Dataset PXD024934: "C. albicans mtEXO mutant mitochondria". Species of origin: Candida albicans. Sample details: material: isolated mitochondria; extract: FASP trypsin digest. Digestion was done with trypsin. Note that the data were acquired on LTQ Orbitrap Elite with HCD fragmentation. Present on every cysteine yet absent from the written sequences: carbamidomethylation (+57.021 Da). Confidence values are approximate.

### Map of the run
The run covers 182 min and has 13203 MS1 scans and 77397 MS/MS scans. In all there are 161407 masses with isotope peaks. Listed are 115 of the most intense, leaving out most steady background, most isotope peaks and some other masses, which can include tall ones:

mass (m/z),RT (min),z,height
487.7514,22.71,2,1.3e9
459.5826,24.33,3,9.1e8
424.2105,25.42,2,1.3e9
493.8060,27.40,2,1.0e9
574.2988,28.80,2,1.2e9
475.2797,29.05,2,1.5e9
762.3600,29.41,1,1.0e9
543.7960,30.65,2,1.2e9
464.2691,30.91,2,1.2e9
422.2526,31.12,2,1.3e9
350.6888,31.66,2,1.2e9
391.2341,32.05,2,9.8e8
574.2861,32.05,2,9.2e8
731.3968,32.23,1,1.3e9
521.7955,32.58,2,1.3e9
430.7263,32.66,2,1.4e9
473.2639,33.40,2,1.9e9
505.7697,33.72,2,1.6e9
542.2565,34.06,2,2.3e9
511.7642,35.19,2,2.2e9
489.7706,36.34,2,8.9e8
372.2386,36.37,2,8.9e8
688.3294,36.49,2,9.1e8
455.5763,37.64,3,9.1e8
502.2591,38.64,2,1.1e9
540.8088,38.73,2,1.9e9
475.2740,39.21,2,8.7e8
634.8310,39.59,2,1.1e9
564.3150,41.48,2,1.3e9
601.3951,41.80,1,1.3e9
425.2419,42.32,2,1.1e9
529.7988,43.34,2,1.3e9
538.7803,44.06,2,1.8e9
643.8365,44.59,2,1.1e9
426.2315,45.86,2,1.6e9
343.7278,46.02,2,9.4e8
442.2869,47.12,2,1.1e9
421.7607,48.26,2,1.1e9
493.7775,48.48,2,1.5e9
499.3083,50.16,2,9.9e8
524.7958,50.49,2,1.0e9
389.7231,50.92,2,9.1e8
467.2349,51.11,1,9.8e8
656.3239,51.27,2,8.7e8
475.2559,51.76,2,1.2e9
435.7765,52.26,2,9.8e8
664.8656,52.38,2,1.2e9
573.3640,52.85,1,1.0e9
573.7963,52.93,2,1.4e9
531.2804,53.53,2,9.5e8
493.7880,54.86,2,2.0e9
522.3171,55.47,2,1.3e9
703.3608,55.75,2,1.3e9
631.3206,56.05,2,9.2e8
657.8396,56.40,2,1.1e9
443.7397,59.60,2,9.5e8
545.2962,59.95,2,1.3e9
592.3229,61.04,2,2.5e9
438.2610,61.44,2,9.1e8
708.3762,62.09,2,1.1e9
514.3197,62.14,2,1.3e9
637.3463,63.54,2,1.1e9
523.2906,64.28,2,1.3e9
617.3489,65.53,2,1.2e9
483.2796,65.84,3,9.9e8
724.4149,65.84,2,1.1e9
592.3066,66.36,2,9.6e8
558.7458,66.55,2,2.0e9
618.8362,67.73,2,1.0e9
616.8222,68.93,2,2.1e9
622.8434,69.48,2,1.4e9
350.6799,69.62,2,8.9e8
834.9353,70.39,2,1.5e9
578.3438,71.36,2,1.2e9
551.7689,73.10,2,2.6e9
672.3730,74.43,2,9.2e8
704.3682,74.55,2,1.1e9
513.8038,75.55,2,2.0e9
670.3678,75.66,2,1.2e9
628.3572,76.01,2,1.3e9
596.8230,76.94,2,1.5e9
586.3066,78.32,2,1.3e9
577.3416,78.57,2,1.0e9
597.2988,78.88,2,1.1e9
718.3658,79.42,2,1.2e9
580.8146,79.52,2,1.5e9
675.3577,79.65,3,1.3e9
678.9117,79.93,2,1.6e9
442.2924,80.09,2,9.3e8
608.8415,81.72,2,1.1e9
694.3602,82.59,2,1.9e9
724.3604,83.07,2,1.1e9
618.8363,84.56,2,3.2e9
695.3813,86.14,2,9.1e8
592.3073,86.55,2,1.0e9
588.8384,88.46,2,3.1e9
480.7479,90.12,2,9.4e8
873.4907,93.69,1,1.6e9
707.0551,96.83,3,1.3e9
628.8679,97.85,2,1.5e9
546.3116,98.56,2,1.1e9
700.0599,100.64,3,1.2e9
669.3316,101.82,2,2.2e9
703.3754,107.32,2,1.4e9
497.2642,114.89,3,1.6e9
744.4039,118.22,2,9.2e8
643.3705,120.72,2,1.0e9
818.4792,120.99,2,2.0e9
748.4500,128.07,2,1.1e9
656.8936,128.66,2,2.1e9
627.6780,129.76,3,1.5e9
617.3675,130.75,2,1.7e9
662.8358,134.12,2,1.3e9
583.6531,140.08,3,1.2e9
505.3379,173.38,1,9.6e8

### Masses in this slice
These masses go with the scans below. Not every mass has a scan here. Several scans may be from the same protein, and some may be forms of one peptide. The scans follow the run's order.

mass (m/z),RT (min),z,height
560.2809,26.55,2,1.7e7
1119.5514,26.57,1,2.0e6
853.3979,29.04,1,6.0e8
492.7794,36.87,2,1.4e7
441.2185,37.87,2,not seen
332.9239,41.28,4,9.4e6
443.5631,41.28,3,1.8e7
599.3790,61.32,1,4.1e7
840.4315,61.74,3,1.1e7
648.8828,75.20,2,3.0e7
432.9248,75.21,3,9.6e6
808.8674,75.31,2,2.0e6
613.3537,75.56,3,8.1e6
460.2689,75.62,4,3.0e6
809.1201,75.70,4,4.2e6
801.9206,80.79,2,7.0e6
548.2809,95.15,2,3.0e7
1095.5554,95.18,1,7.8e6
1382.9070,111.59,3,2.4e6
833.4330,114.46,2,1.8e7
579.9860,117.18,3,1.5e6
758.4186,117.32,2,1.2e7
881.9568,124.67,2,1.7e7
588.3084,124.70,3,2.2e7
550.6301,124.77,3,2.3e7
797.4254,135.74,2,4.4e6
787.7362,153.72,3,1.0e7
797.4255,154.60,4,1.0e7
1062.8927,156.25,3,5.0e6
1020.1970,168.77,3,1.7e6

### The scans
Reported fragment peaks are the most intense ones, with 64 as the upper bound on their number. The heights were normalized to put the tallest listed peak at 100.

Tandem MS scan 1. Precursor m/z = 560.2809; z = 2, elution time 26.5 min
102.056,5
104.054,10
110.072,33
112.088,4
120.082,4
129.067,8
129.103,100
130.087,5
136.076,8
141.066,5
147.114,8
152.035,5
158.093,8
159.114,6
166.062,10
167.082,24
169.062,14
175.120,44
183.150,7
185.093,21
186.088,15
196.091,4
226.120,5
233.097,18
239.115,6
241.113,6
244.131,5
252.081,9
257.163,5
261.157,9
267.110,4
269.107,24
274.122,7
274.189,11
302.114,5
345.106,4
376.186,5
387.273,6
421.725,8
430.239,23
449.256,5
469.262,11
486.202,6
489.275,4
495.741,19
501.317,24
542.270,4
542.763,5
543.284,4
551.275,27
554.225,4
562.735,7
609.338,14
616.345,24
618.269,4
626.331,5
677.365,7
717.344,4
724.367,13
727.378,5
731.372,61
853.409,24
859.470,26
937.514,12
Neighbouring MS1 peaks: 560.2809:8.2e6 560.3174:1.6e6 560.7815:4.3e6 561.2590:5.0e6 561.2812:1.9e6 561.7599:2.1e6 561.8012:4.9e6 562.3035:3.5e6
Matched peaks:
ion	m/z
y1 +R	175.120
y2 +V	274.189
y3 +I	387.273
y4 +N	501.317
y5 +D	616.345
y6 +D	731.372
y7 +K	859.470
y7^2	430.239
y1-NH3	158.093
y2-NH3	257.163
y7-NH3^2	421.725
b4-H2O	486.202
a1	102.056
a2	233.097
precursor-H2O^2	551.275
int. DDN	345.106
imm M	104.054
imm R-NH3	112.088
Peptide: EMKDDNIVR (0.99)
From: Cyclin-dependent kinase 1 (CDC28, P43063)

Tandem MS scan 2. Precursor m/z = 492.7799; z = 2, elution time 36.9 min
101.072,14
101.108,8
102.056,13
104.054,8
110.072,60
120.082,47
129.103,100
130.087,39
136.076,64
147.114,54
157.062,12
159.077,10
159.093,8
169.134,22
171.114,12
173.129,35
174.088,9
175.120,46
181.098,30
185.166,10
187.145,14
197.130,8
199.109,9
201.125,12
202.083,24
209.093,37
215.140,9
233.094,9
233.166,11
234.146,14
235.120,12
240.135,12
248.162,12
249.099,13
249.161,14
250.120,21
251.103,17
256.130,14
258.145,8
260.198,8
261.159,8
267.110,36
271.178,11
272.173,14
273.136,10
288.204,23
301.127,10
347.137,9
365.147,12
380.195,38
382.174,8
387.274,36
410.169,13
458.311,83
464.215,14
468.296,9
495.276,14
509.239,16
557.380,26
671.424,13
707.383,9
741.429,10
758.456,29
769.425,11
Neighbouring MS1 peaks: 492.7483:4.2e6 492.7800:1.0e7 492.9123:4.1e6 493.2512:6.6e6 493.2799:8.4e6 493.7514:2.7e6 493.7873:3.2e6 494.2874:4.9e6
Matched peaks:
ion	m/z
y1 +R	175.120
y2 +I	288.204
y3 +V	387.274
y4 +A	458.311
y5 +V	557.380
y6 +N	671.424
y7 +S	758.456
y2-NH3	271.178
y7-NH3	741.429
b2-H2O	209.093
b4-H2O	410.169
b5-H2O	509.239
a1	102.056
a2	199.109
Peptide: EPSNVAVIR (0.99)
From: Protein PBDC1 homolog (CAALFM_CR09240CA, A0A1D8PTY0)

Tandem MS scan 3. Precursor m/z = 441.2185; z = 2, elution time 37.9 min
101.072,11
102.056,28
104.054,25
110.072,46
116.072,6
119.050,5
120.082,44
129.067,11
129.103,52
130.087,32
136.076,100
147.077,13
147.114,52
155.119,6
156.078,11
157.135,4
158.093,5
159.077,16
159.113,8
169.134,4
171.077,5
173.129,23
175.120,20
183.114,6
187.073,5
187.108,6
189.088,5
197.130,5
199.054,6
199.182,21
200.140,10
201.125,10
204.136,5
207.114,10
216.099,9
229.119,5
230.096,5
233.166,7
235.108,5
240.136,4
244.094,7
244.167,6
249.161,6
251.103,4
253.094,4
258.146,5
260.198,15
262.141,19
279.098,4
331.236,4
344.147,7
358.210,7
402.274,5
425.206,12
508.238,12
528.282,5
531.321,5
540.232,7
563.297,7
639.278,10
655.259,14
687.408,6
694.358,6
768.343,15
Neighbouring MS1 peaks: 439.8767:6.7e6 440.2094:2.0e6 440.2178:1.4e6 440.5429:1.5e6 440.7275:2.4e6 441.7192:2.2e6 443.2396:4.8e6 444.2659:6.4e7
Matched peaks:
ion	m/z
y1 +K	147.114
y2 +D	262.141
y3 +Y	425.206
y4 +D	540.232
y5 +D	655.259
y6 +L	768.343
y1-H2O	129.103
y1-NH3	130.087
a2	199.182
int. LDD	344.147
imm Y	136.076
Peptide: ILDDYDK (0.99)
From: Oxidoreductase (FET33, Q5A503)

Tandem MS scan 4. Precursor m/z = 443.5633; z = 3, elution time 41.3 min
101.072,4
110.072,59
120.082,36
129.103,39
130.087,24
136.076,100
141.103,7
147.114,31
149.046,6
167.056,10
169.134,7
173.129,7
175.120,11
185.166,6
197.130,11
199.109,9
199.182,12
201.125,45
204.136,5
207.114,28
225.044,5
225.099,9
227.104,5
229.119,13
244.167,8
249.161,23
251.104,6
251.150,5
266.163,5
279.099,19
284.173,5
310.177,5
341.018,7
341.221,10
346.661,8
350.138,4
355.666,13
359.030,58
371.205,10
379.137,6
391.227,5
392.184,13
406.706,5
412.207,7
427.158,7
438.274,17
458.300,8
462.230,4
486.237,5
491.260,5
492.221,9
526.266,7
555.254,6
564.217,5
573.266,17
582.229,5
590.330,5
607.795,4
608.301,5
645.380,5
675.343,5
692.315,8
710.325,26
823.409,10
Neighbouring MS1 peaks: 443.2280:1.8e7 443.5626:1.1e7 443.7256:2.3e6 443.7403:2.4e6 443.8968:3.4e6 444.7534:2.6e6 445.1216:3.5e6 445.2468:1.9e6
Matched peaks:
ion	m/z
y1 +K	147.114
y2 +H	284.173
y3 +S	371.205
y4 +D	486.237
y5 +S	573.266
y6 +H	710.325
y6^2	355.666
y7 +I	823.409
y7^2	412.207
y9^2 +DI	526.266
y10^2 +Y	607.795
b3 +LYD	392.184
y1-H2O	129.103
y1-NH3	130.087
y2-H2O	266.163
y5-H2O	555.254
y6-H2O	692.315
y6-H2O^2	346.661
a2	249.161
int. DI-CO	201.125
int. HS	225.099
int. DI	229.119
int. YD-CO	251.104
int. IH	251.150
int. YD	279.099
int. HSDS	427.158
imm H	110.072
imm Y	136.076
y10^2 M+1	608.301
Peptide: LYDIIHSDSHK as its M+1 isotope (0.99)
From: Cyclin-dependent kinase 1 (CDC28, P43063)

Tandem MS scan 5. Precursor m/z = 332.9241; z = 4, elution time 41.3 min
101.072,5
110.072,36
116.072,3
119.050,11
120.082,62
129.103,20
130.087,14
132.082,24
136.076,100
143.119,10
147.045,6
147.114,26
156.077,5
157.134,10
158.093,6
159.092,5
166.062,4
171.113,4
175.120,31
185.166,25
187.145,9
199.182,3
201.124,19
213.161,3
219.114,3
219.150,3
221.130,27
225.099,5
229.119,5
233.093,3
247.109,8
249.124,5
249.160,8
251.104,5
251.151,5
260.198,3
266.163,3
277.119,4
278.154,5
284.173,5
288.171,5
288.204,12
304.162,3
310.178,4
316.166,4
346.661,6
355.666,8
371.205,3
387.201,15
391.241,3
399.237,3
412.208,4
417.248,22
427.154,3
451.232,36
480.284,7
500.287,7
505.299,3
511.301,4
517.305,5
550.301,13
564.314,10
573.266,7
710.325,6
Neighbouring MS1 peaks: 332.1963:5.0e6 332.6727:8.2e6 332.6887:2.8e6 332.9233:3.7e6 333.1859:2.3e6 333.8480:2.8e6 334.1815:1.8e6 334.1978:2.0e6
Matched peaks:
ion	m/z
y1 +K	147.114
y2 +H	284.173
y3 +S	371.205
y5 +SD	573.266
y6 +H	710.325
y6^2	355.666
y7^2 +I	412.208
y1-H2O	129.103
y1-NH3	130.087
y2-H2O	266.163
y6-H2O^2	346.661
a2	249.160
imm H	110.072
imm Y	136.076
Peptide: LYDIIHSDSHK as its M+1 isotope (0.90)
From: Cyclin-dependent kinase 1 (CDC28, P43063)

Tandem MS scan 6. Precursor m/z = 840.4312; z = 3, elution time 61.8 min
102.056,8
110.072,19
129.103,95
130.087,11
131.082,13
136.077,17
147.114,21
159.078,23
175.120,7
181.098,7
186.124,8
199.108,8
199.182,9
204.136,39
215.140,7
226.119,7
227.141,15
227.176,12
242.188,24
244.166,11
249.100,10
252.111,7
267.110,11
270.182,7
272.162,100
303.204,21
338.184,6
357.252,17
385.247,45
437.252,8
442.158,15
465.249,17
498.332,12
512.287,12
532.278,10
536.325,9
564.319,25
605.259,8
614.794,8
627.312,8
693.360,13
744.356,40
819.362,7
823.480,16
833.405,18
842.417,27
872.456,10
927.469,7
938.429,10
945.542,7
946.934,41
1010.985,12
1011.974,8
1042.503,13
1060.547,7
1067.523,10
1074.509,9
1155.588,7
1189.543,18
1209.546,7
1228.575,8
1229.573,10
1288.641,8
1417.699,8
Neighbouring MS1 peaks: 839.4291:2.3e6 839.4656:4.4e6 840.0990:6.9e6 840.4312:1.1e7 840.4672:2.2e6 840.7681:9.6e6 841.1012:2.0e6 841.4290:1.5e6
Matched peaks:
ion	m/z
y1 +K	147.114
y2 +G	204.136
y3 +V	303.204
y5 +ND	532.278
y7 +PD	744.356
y8 +K	872.456
y10 +SD	1074.509
y11 +D	1189.543
y17^2	946.934
y18^2 +K	1010.985
y19^2 +L	1067.523
b2 +SA	159.078
b3 +L	272.162
b4 +I	385.247
b5 +L	498.332
y1-H2O	129.103
y1-NH3	130.087
y2-H2O	186.124
y17-NH3^2	938.429
a2	131.082
a3	244.166
a4	357.252
int. PT-H2O	181.098
int. PT	199.108
int. LI-CO	199.182
int. LI	227.176
int. LK	242.188
int. PDND	442.158
int. PTYNE	605.259
imm E	102.056
imm Y	136.077
Peptide: SALILKPTYNEVDSDKPDNDVGK as its M+1 isotope (0.99)
From: UBX domain-containing protein (CAALFM_C101890CA, A0A1D8PCP0)

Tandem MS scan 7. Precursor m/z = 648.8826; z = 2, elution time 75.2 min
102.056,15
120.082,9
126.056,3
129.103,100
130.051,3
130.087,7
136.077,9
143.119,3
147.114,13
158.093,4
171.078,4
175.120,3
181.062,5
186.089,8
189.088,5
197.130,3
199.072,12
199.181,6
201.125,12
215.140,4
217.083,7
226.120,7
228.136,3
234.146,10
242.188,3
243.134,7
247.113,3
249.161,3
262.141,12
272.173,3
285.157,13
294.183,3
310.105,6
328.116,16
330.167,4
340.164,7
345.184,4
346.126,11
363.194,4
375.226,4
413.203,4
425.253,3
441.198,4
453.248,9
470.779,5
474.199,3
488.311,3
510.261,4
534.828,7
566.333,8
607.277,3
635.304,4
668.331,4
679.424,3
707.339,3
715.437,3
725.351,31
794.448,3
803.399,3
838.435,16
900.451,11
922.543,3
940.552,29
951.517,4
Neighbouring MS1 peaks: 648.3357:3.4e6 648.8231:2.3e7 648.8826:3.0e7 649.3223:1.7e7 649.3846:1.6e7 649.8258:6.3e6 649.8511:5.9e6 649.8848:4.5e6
Matched peaks:
ion	m/z
y1 +K	147.114
y2 +D	262.141
y3 +I	375.226
y4 +L	488.311
y6 +NL	715.437
y8 +PQ	940.552
y8^2	470.779
y9^2 +K	534.828
b8	922.543
y1-H2O	129.103
y1-NH3	130.087
a2	201.125
Peptide: DLKPQNLLIDK (0.99)
From: Cyclin-dependent kinase 1 (CDC28, P43063)
Likely also present: ESELLGGTFESK/2 at m/z 648.82, with b2 217.083, y2 234.146, b3 346.126, y4 510.261, y6 668.331, y7 725.351, y8 838.435, y9 951.517

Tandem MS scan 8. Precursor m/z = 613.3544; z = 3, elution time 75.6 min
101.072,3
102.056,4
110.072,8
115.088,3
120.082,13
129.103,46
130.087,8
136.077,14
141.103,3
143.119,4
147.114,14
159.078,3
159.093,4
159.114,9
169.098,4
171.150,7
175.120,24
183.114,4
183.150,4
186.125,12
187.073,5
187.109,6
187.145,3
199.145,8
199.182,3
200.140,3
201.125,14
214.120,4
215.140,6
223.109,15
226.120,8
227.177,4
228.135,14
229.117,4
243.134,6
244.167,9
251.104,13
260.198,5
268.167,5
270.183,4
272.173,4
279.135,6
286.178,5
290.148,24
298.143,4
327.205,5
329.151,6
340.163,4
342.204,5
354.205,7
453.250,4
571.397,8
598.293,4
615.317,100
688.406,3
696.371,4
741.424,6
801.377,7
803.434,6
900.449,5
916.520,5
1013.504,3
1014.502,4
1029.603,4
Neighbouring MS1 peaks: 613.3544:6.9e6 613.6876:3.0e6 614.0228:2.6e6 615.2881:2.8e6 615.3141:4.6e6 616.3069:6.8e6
Compared with scan 7, the neutral mass is about 541.29 Da heavier. Recurring here: that scan's y1. Shifted by that mass, divided by the ion's charge: that scan's y2 to 803.434 (y7 here), y3 to 916.520 (y8 here), y4 to 1029.603 (y9 here), y8^2 to 741.424 (y13^2 here).
Matched peaks:
ion	m/z
y1 +K	147.114
y2 +L	260.198
y6	688.406
y7 +D	803.434
y8 +I	916.520
y9 +L	1029.603
y13^2	741.424
b2 +DL	229.117
b6	696.371
y1-H2O	129.103
y1-NH3	130.087
a2	201.125
imm Q	101.072
imm E	102.056
Peptide: DLKPQNLLIDKEGNLK (0.90)
From: Cyclin-dependent kinase 1 (CDC28, P43063)

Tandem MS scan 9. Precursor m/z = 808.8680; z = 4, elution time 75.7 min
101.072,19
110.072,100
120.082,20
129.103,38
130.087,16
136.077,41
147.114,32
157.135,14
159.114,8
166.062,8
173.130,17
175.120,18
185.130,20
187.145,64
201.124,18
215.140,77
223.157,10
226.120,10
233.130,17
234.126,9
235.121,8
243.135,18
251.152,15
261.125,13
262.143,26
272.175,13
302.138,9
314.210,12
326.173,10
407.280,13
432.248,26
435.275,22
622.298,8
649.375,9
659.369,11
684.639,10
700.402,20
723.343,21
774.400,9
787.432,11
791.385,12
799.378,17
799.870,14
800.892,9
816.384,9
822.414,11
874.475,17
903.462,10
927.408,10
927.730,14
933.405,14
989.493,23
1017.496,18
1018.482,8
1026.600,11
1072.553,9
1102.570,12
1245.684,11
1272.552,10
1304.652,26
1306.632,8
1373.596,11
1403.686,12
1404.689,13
Matched peaks:
ion	m/z
y1 +K	147.114
y2 +D	262.143
y4 +GI	432.248
y6 +NI	659.369
y7 +D	774.400
y8 +E	903.462
y9 +N	1017.496
b2 +AL	185.130
b4 +IH	435.275
b17^3	684.639
y1-H2O	129.103
y1-NH3	130.087
a2	157.135
a4	407.280
imm H	110.072
imm F	120.082
imm Y	136.077
Peptide: ALIHPYFNDNDDRDHNNYNEDNIGIDK as its M+1 isotope (0.60) or ALIHPYFNDNDDRDHN[+0.9840]NYNEDNIGIDK (0.10) or ALIHPYFN[+0.9840]DNDDRDHNNYNEDNIGIDK (0.05) or ALIHPYFNDN[+0.9840]DDRDHNNYNEDNIGIDK (0.05) or another sequence or form (0.20)
The 1 Da shift has two readings: isotope or deamidation.
From: Cyclin-dependent kinase 1 (CDC28, P43063), if the peptide is right

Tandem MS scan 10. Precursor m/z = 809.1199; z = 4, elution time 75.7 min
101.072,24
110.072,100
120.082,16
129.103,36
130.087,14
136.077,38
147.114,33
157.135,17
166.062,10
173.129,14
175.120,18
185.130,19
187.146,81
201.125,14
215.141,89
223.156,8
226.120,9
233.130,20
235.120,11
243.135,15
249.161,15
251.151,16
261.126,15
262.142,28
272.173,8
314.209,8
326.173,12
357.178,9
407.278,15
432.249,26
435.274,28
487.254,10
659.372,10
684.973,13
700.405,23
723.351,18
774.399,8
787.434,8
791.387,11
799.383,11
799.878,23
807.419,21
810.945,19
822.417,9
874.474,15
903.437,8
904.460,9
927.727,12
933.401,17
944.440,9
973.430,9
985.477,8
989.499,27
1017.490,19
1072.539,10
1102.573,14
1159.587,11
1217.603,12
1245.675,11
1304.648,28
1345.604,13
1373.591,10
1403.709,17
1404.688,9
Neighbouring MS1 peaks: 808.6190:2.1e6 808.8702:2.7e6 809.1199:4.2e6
Matched peaks:
ion	m/z
y1 +K	147.114
y2 +D	262.142
y4 +GI	432.249
y6 +NI	659.372
y7 +D	774.399
y8 +E	903.437
y9 +N	1017.490
b2 +AL	185.130
b4 +IH	435.274
y1-H2O	129.103
y1-NH3	130.087
a2	157.135
a4	407.278
imm H	110.072
imm F	120.082
imm Y	136.077
Peptide: ALIHPYFNDNDDRDHNNYNEDNIGIDK as its M+2 isotope (0.75) or another sequence or form (0.25)
From: Cyclin-dependent kinase 1 (CDC28, P43063), if the peptide is right

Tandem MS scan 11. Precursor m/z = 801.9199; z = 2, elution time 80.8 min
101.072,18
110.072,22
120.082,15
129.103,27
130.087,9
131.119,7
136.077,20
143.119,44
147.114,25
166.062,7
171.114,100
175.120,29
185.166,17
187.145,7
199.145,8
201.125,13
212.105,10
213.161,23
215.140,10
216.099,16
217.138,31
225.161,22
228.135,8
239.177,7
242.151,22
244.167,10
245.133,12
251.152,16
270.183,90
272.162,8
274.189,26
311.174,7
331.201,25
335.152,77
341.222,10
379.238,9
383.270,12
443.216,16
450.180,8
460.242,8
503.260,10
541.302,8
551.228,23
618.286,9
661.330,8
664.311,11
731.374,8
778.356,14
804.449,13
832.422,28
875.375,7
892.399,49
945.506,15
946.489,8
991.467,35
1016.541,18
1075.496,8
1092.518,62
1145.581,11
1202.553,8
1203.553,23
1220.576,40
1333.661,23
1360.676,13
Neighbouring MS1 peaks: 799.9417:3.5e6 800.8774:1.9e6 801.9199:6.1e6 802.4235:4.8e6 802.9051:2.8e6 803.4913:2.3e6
Matched peaks:
ion	m/z
y1 +R	175.120
y2 +C	335.152
y3 +D	450.180
y4 +T	551.228
y5 +I	664.311
y6 +N	778.356
y7 +N	892.399
y8 +V	991.467
y9 +T	1092.518
y10 +Q	1220.576
y11 +L	1333.661
b2 +AV	171.114
b3 +V	270.183
b4 +L	383.270
y7-NH3	875.375
y9-NH3	1075.496
y10-NH3	1203.553
a2	143.119
int. VL-CO	185.166
int. IT-CO	187.145
int. VV	199.145
int. TV	201.125
int. VL	213.161
int. IT	215.140
int. NI	228.135
int. LQ	242.151
int. VLQ	341.222
imm Q	101.072
Peptide: AVVLQTVNNITDCR (0.99)
From: Tafazzin family protein (TAZ1, A0A1D8PIG7)
Likely also present: MISQEAITLDNDVR/2 at m/z 802.90, with b2 245.133, y2 274.189, y4 503.260, y5 618.286, y6 731.374, y7 832.422, y8 945.506, y9 1016.541, y10 1145.581, y12 1360.676

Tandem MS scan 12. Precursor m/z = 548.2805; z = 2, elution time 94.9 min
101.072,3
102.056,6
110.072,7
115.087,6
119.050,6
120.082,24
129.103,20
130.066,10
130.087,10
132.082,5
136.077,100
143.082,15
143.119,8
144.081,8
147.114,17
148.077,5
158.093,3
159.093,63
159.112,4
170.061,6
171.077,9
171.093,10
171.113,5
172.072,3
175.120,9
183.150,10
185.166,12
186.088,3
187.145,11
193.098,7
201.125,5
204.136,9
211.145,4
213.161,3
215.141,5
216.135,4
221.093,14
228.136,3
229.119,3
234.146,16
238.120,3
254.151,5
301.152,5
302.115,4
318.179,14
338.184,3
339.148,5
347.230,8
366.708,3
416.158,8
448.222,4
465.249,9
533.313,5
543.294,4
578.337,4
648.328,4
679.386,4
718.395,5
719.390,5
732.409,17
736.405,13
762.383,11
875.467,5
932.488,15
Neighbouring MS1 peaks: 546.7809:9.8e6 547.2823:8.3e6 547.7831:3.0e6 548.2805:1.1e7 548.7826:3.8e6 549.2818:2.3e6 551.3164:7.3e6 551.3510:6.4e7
Matched peaks:
ion	m/z
y1 +K	147.114
y2 +S	234.146
y3 +I	347.230
y4 +W	533.313
y6 +ND	762.383
y7 +L	875.467
y8 +G	932.488
b2 +YG	221.093
b4 +LN	448.222
y1-H2O	129.103
y1-NH3	130.087
y2-H2O	216.135
a2	193.098
int. GL-CO	143.119
int. GL	171.113
int. IS	201.125
int. LN	228.136
int. DW	302.115
int. NDW	416.158
imm Y	136.077
imm W	159.093
Peptide: YGLNDWISK (0.99)
From: Protein PBDC1 homolog (CAALFM_CR09240CA, A0A1D8PTY0)

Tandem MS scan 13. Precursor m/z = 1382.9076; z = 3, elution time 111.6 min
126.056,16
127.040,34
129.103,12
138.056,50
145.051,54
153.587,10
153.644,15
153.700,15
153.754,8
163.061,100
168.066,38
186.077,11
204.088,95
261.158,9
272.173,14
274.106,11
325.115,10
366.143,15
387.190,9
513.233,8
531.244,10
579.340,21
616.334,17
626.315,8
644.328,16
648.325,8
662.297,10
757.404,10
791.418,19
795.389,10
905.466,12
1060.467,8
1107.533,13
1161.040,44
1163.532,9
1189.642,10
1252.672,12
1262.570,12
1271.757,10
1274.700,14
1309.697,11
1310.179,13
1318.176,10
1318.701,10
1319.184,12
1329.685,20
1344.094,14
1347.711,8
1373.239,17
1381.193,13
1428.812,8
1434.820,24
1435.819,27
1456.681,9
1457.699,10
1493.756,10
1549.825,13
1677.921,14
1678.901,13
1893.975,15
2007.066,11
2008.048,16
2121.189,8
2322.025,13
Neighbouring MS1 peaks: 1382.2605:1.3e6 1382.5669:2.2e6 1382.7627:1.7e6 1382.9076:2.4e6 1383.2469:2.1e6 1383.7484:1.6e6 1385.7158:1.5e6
Matched peaks:
ion	m/z
y2 +PR	272.173
y5 +GIH	579.340
y7 +PD	791.418
y8 +N	905.466
y10 +MA	1107.533
b5	662.297
HexNAc fragment	138.056
HexNAc-2H2O	168.066
HexNAc-H2O	186.077
HexNAc	204.088
HexHexNAc	366.143
Y1^2	1161.040
Y2^2	1262.570
Peptide: FDWNVSYVMANPDGIHPR plus an N-glycan near 2029 Da; its composition is open (0.90)
From: Oxidoreductase (FET33, Q5A503)

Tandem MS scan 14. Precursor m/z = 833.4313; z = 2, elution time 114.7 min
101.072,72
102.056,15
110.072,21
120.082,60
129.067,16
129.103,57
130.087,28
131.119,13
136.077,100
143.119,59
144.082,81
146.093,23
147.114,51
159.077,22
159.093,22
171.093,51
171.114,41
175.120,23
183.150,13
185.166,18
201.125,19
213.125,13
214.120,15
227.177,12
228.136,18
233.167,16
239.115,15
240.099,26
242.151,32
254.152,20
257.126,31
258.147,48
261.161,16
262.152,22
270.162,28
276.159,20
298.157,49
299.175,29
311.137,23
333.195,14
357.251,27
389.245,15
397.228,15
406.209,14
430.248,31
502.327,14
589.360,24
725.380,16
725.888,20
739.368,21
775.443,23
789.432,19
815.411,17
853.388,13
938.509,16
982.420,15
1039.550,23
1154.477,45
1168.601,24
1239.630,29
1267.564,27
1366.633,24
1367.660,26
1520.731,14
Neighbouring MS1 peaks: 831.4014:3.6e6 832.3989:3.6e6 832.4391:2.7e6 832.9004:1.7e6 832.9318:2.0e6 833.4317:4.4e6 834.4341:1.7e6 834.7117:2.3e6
Matched peaks:
ion	m/z
y1 +K	147.114
y2 +E	276.159
y3 +L	389.245
y4 +L	502.327
y5 +S	589.360
y6 +W	775.443
y7 +Y	938.509
y8 +T	1039.550
y9 +E	1168.601
y10 +A	1239.630
b2 +AV	171.114
b3 +Q	299.175
y1-H2O	129.103
y1-NH3	130.087
y2-H2O	258.147
y12-H2O^2	739.368
a2	143.119
imm Q	101.072
imm E	102.056
imm Y	136.077
imm W	159.093
Peptide: AVQQAETYWSLLEK (0.99)
From: Protein PBDC1 homolog (CAALFM_CR09240CA, A0A1D8PTY0)

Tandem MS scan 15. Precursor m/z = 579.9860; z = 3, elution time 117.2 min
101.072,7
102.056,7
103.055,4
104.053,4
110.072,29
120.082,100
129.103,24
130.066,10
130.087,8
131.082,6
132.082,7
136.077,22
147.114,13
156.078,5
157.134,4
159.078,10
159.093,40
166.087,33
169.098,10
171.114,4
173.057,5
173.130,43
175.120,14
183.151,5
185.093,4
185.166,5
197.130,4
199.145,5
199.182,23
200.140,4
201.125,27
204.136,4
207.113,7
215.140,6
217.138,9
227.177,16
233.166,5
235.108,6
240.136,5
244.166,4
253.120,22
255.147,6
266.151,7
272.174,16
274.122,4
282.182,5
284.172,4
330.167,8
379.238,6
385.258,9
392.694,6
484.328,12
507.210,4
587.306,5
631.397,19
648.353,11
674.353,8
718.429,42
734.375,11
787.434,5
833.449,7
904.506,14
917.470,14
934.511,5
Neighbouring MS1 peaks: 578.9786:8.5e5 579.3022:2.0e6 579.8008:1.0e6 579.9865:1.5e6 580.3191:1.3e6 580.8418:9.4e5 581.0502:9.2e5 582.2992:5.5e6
Matched peaks:
ion	m/z
y1 +K	147.114
y2 +H	284.172
y7	917.470
y11^2	648.353
b2 +SL	201.125
b3 +E	330.167
y1-H2O	129.103
y1-NH3	130.087
a2	173.130
int. PPA	266.151
int. PAL	282.182
int. LPPA	379.238
imm Q	101.072
imm E	102.056
imm H	110.072
imm F	120.082
Peptide: SLELPPALPFNQFHK (0.90)
From: Oxidoreductase (FET33, Q5A503)

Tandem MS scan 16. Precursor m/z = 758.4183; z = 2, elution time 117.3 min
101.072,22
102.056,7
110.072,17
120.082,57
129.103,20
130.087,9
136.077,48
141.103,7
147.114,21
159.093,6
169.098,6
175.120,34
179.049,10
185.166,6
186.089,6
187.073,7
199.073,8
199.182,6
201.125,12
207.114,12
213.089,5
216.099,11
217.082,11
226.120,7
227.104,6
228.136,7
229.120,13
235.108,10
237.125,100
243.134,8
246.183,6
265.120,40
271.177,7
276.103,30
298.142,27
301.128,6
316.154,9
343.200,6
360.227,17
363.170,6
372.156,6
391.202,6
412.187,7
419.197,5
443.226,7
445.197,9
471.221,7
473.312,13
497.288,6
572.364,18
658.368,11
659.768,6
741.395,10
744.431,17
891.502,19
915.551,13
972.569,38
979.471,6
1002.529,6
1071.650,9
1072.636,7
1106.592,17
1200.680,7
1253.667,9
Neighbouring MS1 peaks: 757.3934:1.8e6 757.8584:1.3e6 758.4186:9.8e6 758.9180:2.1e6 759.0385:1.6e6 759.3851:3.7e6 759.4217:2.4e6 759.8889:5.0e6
Matched peaks:
ion	m/z
y1 +R	175.120
y8	915.551
y9 +G	972.569
y10 +V	1071.650
y11 +E	1200.680
b2 +DT	217.082
b3 +V	316.154
b4 +E	445.197
y2-NH3	271.177
b2-H2O	199.073
b3-H2O	298.142
int. FIVL	473.312
imm E	102.056
imm F	120.082
Peptide: DTVEVGPNGFIVLR (0.90)
From: Oxidoreductase (FET33, Q5A503)

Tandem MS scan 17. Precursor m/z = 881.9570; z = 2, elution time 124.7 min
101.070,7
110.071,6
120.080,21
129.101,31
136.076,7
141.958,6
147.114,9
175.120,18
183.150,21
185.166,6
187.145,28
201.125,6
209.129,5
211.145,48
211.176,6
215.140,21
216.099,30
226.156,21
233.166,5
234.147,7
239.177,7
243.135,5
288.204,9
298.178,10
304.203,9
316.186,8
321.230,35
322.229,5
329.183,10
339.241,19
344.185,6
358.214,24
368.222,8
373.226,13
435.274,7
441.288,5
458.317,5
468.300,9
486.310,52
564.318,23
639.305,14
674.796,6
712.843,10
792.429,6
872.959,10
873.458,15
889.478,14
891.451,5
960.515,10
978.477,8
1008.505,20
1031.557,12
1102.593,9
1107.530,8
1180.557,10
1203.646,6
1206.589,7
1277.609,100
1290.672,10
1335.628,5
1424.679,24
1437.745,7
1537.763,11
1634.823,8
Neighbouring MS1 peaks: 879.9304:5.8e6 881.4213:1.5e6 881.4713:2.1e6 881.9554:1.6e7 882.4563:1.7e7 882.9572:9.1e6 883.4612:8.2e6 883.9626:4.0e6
Matched peaks:
ion	m/z
y1 +R	175.120
y3 +IF	435.274
y4 +E	564.318
y6 +ID	792.429
y8 +SE	1008.505
y10 +GD	1180.557
y11 +P	1277.609
y11^2	639.305
y12 +F	1424.679
y12^2	712.843
y13 +L	1537.763
y14 +P	1634.823
b2 +KP	226.156
b3 +L	339.241
b4 +F	486.310
b2-NH3	209.129
b3-H2O	321.230
b4-H2O	468.300
a4	458.317
precursor-H2O^2	872.959
int. PL-CO	183.150
int. PL	211.145
int. EI-CO	215.140
int. EI	243.135
int. PLF	358.214
imm F	120.080
precursor-H2O^2 M+1	873.458
Peptide: KPLFPGDSEIDEIFR (0.99)
From: Cyclin-dependent kinase 1 (CDC28, P43063)

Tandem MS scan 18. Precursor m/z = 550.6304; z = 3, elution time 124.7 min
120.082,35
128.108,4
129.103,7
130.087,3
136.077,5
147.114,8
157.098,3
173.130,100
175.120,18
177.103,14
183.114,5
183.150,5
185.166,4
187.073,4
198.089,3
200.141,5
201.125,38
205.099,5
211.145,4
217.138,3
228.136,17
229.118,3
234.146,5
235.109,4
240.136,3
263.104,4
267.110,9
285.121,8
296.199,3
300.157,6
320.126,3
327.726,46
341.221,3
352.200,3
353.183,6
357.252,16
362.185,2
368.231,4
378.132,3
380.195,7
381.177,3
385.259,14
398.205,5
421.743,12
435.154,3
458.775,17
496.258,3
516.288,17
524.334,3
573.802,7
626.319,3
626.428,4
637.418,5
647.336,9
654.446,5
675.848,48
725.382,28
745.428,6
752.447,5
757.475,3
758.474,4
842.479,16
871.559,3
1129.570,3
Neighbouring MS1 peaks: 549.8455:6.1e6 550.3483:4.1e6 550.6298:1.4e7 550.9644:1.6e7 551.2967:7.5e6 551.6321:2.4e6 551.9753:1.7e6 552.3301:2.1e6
Matched peaks:
ion	m/z
y1 +R	175.120
y3 +PL	385.259
y5 +LR	654.446
y5^2	327.726
y7^2 +FD	458.775
y8^2 +D	516.288
y9^2 +D	573.802
y10^2 +F	647.336
y11^2 +G	675.848
y12^2 +V	725.382
b2 +SL	201.125
y3-NH3	368.231
y4-NH3	524.334
y5-NH3	637.418
y6-NH3	752.447
y9-NH3	1129.570
b2-H2O	183.114
a2	173.130
int. VG-CO	129.103
int. VG	157.098
int. GF-CO	177.103
int. PL-CO	183.150
int. GF	205.099
int. PL	211.145
int. DL	229.118
int. FD-CO	235.109
int. FD	263.104
int. GFD	320.126
int. FDD	378.132
int. GFDD	435.154
imm F	120.082
Peptide: SLVGFDDFDLRPLR (0.99)
From: Oxidoreductase (FET33, Q5A503)

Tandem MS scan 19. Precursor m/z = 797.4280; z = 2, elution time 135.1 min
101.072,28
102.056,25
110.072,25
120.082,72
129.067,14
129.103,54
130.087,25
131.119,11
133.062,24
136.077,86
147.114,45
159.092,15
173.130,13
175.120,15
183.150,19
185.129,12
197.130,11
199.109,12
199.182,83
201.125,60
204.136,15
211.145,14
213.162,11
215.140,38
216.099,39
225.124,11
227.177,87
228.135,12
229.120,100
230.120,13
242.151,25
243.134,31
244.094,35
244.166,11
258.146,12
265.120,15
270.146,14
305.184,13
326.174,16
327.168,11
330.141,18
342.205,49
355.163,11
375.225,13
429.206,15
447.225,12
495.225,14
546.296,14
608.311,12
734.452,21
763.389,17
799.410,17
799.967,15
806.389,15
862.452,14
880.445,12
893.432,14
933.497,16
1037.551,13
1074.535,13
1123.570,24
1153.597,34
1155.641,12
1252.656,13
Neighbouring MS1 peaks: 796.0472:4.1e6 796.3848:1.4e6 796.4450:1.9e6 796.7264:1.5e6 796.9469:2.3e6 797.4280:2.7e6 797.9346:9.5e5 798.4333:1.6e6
Matched peaks:
ion	m/z
y1 +K	147.114
y2 +G	204.136
y4 +NE	447.225
y5 +V	546.296
y10	1153.597
y11 +V	1252.656
b2 +DL	229.120
b3 +I	342.205
y1-H2O	129.103
y1-NH3	130.087
a2	201.125
int. PSFY	495.225
int. PSFYI	608.311
imm E	102.056
imm F	120.082
imm Y	136.077
Peptide: DLIVPSFYIVNEGK (0.90)
From: UBX domain-containing protein (CAALFM_C101890CA, A0A1D8PCP0)

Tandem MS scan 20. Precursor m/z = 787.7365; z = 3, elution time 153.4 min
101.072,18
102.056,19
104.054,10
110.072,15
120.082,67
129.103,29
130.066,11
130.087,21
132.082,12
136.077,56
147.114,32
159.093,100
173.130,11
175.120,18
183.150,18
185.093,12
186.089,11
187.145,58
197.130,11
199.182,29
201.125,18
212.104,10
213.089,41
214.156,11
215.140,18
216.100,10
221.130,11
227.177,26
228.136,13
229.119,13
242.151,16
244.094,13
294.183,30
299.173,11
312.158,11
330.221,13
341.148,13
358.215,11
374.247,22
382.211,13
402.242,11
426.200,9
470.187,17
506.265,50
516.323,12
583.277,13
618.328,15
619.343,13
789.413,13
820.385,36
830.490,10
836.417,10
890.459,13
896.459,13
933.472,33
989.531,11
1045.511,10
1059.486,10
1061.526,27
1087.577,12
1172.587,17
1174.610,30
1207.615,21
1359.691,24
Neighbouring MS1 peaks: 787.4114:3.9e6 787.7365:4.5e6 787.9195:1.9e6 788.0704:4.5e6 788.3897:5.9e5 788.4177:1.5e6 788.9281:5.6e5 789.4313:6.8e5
Matched peaks:
ion	m/z
y1 +K	147.114
y2 +F	294.183
y4 +PD	506.265
y5 +L	619.343
y7 +NY	896.459
y10 +PDV	1207.615
b2 +IL	227.177
y1-H2O	129.103
y1-NH3	130.087
b8-H2O	836.417
a2	199.182
int. PDV	312.158
int. PNE	341.148
int. PDVN	426.200
int. PNEEI	583.277
imm E	102.056
imm F	120.082
imm Y	136.077
imm W	159.093
Peptide: ILGTPNEEIWPDVNYLPDFK as its M+1 isotope (0.90)
From: Cyclin-dependent kinase 1 (CDC28, P43063)

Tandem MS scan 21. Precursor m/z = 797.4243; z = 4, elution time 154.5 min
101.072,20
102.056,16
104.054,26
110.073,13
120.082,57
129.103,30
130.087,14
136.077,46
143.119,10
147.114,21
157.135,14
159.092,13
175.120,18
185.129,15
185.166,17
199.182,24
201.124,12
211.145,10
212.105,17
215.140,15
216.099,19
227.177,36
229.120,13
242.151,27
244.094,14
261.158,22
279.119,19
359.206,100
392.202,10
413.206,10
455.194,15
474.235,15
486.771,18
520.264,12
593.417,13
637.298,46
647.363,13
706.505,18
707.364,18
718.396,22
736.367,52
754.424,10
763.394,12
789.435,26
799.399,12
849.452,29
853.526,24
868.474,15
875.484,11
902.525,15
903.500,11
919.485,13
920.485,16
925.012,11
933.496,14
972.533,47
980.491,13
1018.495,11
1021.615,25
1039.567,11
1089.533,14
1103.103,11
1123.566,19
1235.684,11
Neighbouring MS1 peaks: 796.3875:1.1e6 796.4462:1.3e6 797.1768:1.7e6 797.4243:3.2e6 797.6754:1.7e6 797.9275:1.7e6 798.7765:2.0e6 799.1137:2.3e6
Matched peaks:
ion	m/z
y1 +R	175.120
y3 +PS	359.206
y4 +D	474.235
y5 +Y	637.298
y6 +V	736.367
y7 +L	849.452
y8 +M	980.491
b2^2 +KK	129.103
b8	853.526
b15^2	754.424
b17^2 +ID	868.474
b18^2 +L	925.012
b21^2 +LDQ	1103.103
int. PSLD	413.206
imm Q	101.072
imm E	102.056
imm M	104.054
imm Y	136.077
Peptide: KKPLSEAVPSLDANGIDLLDQMLVYDPSR as its M+2 isotope (0.90)
From: Cyclin-dependent kinase 1 (CDC28, P43063)

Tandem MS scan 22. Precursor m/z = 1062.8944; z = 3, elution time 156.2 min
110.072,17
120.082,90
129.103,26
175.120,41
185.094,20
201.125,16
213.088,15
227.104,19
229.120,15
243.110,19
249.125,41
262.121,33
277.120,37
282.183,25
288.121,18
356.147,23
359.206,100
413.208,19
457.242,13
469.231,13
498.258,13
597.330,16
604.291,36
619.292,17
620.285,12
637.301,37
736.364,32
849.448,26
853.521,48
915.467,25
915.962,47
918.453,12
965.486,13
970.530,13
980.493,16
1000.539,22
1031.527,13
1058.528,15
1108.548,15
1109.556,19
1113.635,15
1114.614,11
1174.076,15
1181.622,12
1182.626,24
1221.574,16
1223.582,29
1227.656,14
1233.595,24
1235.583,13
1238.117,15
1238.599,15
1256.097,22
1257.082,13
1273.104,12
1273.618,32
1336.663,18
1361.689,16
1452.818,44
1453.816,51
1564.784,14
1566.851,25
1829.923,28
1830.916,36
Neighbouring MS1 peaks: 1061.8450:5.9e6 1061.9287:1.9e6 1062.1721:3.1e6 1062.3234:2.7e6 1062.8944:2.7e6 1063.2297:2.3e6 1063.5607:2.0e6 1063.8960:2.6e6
Matched peaks:
ion	m/z
y1 +R	175.120
y3 +PS	359.206
y5 +YD	637.301
y6 +V	736.364
y7 +L	849.448
y8 +M	980.493
y9 +Q	1108.548
y10 +D	1223.582
y11 +L	1336.663
y13 +DL	1564.784
b2^2 +KK	129.103
b8	853.521
y5-H2O	619.292
y20-H2O^2	1109.556
int. SEA	288.121
int. PSLD	413.208
int. PLSEA	498.258
int. PLSEAV	597.330
Peptide: KKPLSEAVPSLDAN[+0.9840]GIDLLDQMLVYDPSR as its M+1 isotope (0.65) or KKPLSEAVPSLDANGIDLLDQMLVYDPSR as its M+2 isotope (0.25)
The 1 Da shift has two readings: isotope or deamidation.
From: Cyclin-dependent kinase 1 (CDC28, P43063)

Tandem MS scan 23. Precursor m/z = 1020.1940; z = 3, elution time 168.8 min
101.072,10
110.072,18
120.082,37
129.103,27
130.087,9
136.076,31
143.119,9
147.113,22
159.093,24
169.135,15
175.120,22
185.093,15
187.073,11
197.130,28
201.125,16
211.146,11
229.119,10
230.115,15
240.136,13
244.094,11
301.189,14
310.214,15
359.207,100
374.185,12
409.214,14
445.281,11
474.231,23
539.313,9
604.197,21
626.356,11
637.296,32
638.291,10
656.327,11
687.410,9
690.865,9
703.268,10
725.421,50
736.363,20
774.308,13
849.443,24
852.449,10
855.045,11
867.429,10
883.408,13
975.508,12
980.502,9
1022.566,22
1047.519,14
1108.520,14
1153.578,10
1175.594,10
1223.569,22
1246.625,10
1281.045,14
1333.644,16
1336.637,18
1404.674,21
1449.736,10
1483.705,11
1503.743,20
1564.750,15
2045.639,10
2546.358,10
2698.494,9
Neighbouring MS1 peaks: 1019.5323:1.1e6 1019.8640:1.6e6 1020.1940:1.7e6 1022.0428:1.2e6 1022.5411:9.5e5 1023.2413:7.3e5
Matched peaks:
ion	m/z
y1 +R	175.120
y3 +PS	359.207
y4 +D	474.231
y5 +Y	637.296
y6 +V	736.363
y7 +L	849.443
y8 +M	980.502
y10 +DQ	1223.569
y11 +L	1336.637
y12 +L	1449.736
y13 +D	1564.750
b6	626.356
b7 +V	725.421
b14^2	690.865
b19^2	975.508
b17-H2O^2	852.449
int. AN[+0.9840]G	244.094
imm Q	101.072
imm Y	136.076
Peptide: KPLSEAVPSLDAN[+0.9840]GIDLLDQMLVYDPSR as its M+1 isotope (0.90)
From: Cyclin-dependent kinase 1 (CDC28, P43063)

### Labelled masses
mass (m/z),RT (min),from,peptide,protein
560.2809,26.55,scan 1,EMKDDNIVR,CDC28
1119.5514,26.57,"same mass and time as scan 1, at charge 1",EMKDDNIVR,CDC28
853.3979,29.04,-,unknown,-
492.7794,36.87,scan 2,EPSNVAVIR,Protein PBDC1 homolog (A0A1D8PTY0)
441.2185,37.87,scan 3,ILDDYDK,FET33
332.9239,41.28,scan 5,LYDIIHSDSHK as its M+1 isotope,CDC28
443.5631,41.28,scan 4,LYDIIHSDSHK as its M+1 isotope,CDC28
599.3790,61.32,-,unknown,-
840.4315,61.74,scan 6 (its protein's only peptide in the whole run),SALILKPTYNEVDSDKPDNDVGK as its M+1 isotope,UBX domain-containing protein (A0A1D8PCP0) (rests on one peptide)
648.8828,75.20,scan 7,DLKPQNLLIDK,CDC28
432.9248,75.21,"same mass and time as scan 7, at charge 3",DLKPQNLLIDK,CDC28
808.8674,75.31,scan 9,ALIHPYFNDNDDRDHNNYNEDNIGIDK as its M+1 isotope (uncertain),"CDC28, if the peptide is right"
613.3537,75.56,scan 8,DLKPQNLLIDKEGNLK,CDC28
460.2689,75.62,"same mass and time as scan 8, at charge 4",DLKPQNLLIDKEGNLK,CDC28
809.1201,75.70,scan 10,ALIHPYFNDNDDRDHNNYNEDNIGIDK as its M+2 isotope (uncertain),"CDC28, if the peptide is right"
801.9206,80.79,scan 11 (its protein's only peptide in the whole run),AVVLQTVNNITDCR,TAZ1 (rests on one peptide)
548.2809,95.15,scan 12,YGLNDWISK,Protein PBDC1 homolog (A0A1D8PTY0)
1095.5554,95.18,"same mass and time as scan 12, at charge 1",YGLNDWISK,Protein PBDC1 homolog (A0A1D8PTY0)
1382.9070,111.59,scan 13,FDWNVSYVMANPDGIHPR carrying about 2029 Da of N-glycan of unsettled composition,FET33
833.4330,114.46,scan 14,AVQQAETYWSLLEK,Protein PBDC1 homolog (A0A1D8PTY0)
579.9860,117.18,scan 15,SLELPPALPFNQFHK,FET33
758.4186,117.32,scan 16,DTVEVGPNGFIVLR,FET33
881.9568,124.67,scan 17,KPLFPGDSEIDEIFR,CDC28
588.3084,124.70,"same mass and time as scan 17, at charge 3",KPLFPGDSEIDEIFR,CDC28
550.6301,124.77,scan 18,SLVGFDDFDLRPLR,FET33
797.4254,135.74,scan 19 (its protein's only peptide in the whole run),DLIVPSFYIVNEGK,UBX domain-containing protein (A0A1D8PCP0) (rests on one peptide)
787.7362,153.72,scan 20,ILGTPNEEIWPDVNYLPDFK as its M+1 isotope,CDC28
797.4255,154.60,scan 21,KKPLSEAVPSLDANGIDLLDQMLVYDPSR as its M+2 isotope,CDC28
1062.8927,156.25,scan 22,KKPLSEAVPSLDAN[+0.9840]GIDLLDQMLVYDPSR as its M+1 isotope (uncertain),CDC28
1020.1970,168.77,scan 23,KPLSEAVPSLDAN[+0.9840]GIDLLDQMLVYDPSR as its M+1 isotope,CDC28

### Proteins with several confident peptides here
- Scans 1, 4, 5, 7, 8, 17, 20, 21, 22 and 23: 8 peptides of Cyclin-dependent kinase 1 (CDC28, P43063). These scans cover residues 61-80, 133-148, 206-220, 224-243 and 251-279 of its 317 residues. Scans 9 and 10 may belong here too.
- Scans 2, 12 and 14: 3 peptides of Protein PBDC1 homolog (CAALFM_CR09240CA, A0A1D8PTY0). These scans cover residues 25-38, 66-74 and 137-145 of its 147 residues.
- Scans 3, 13, 15, 16 and 18: 5 peptides of Oxidoreductase (FET33, Q5A503). These scans cover residues 25-42, 308-322, 326-339, 472-485 and 614-620 of its 620 residues.
- Scans 6 and 19: 2 peptides of UBX domain-containing protein (CAALFM_C101890CA, A0A1D8PCP0). These scans cover residues 81-94 and 307-329 of its 509 residues.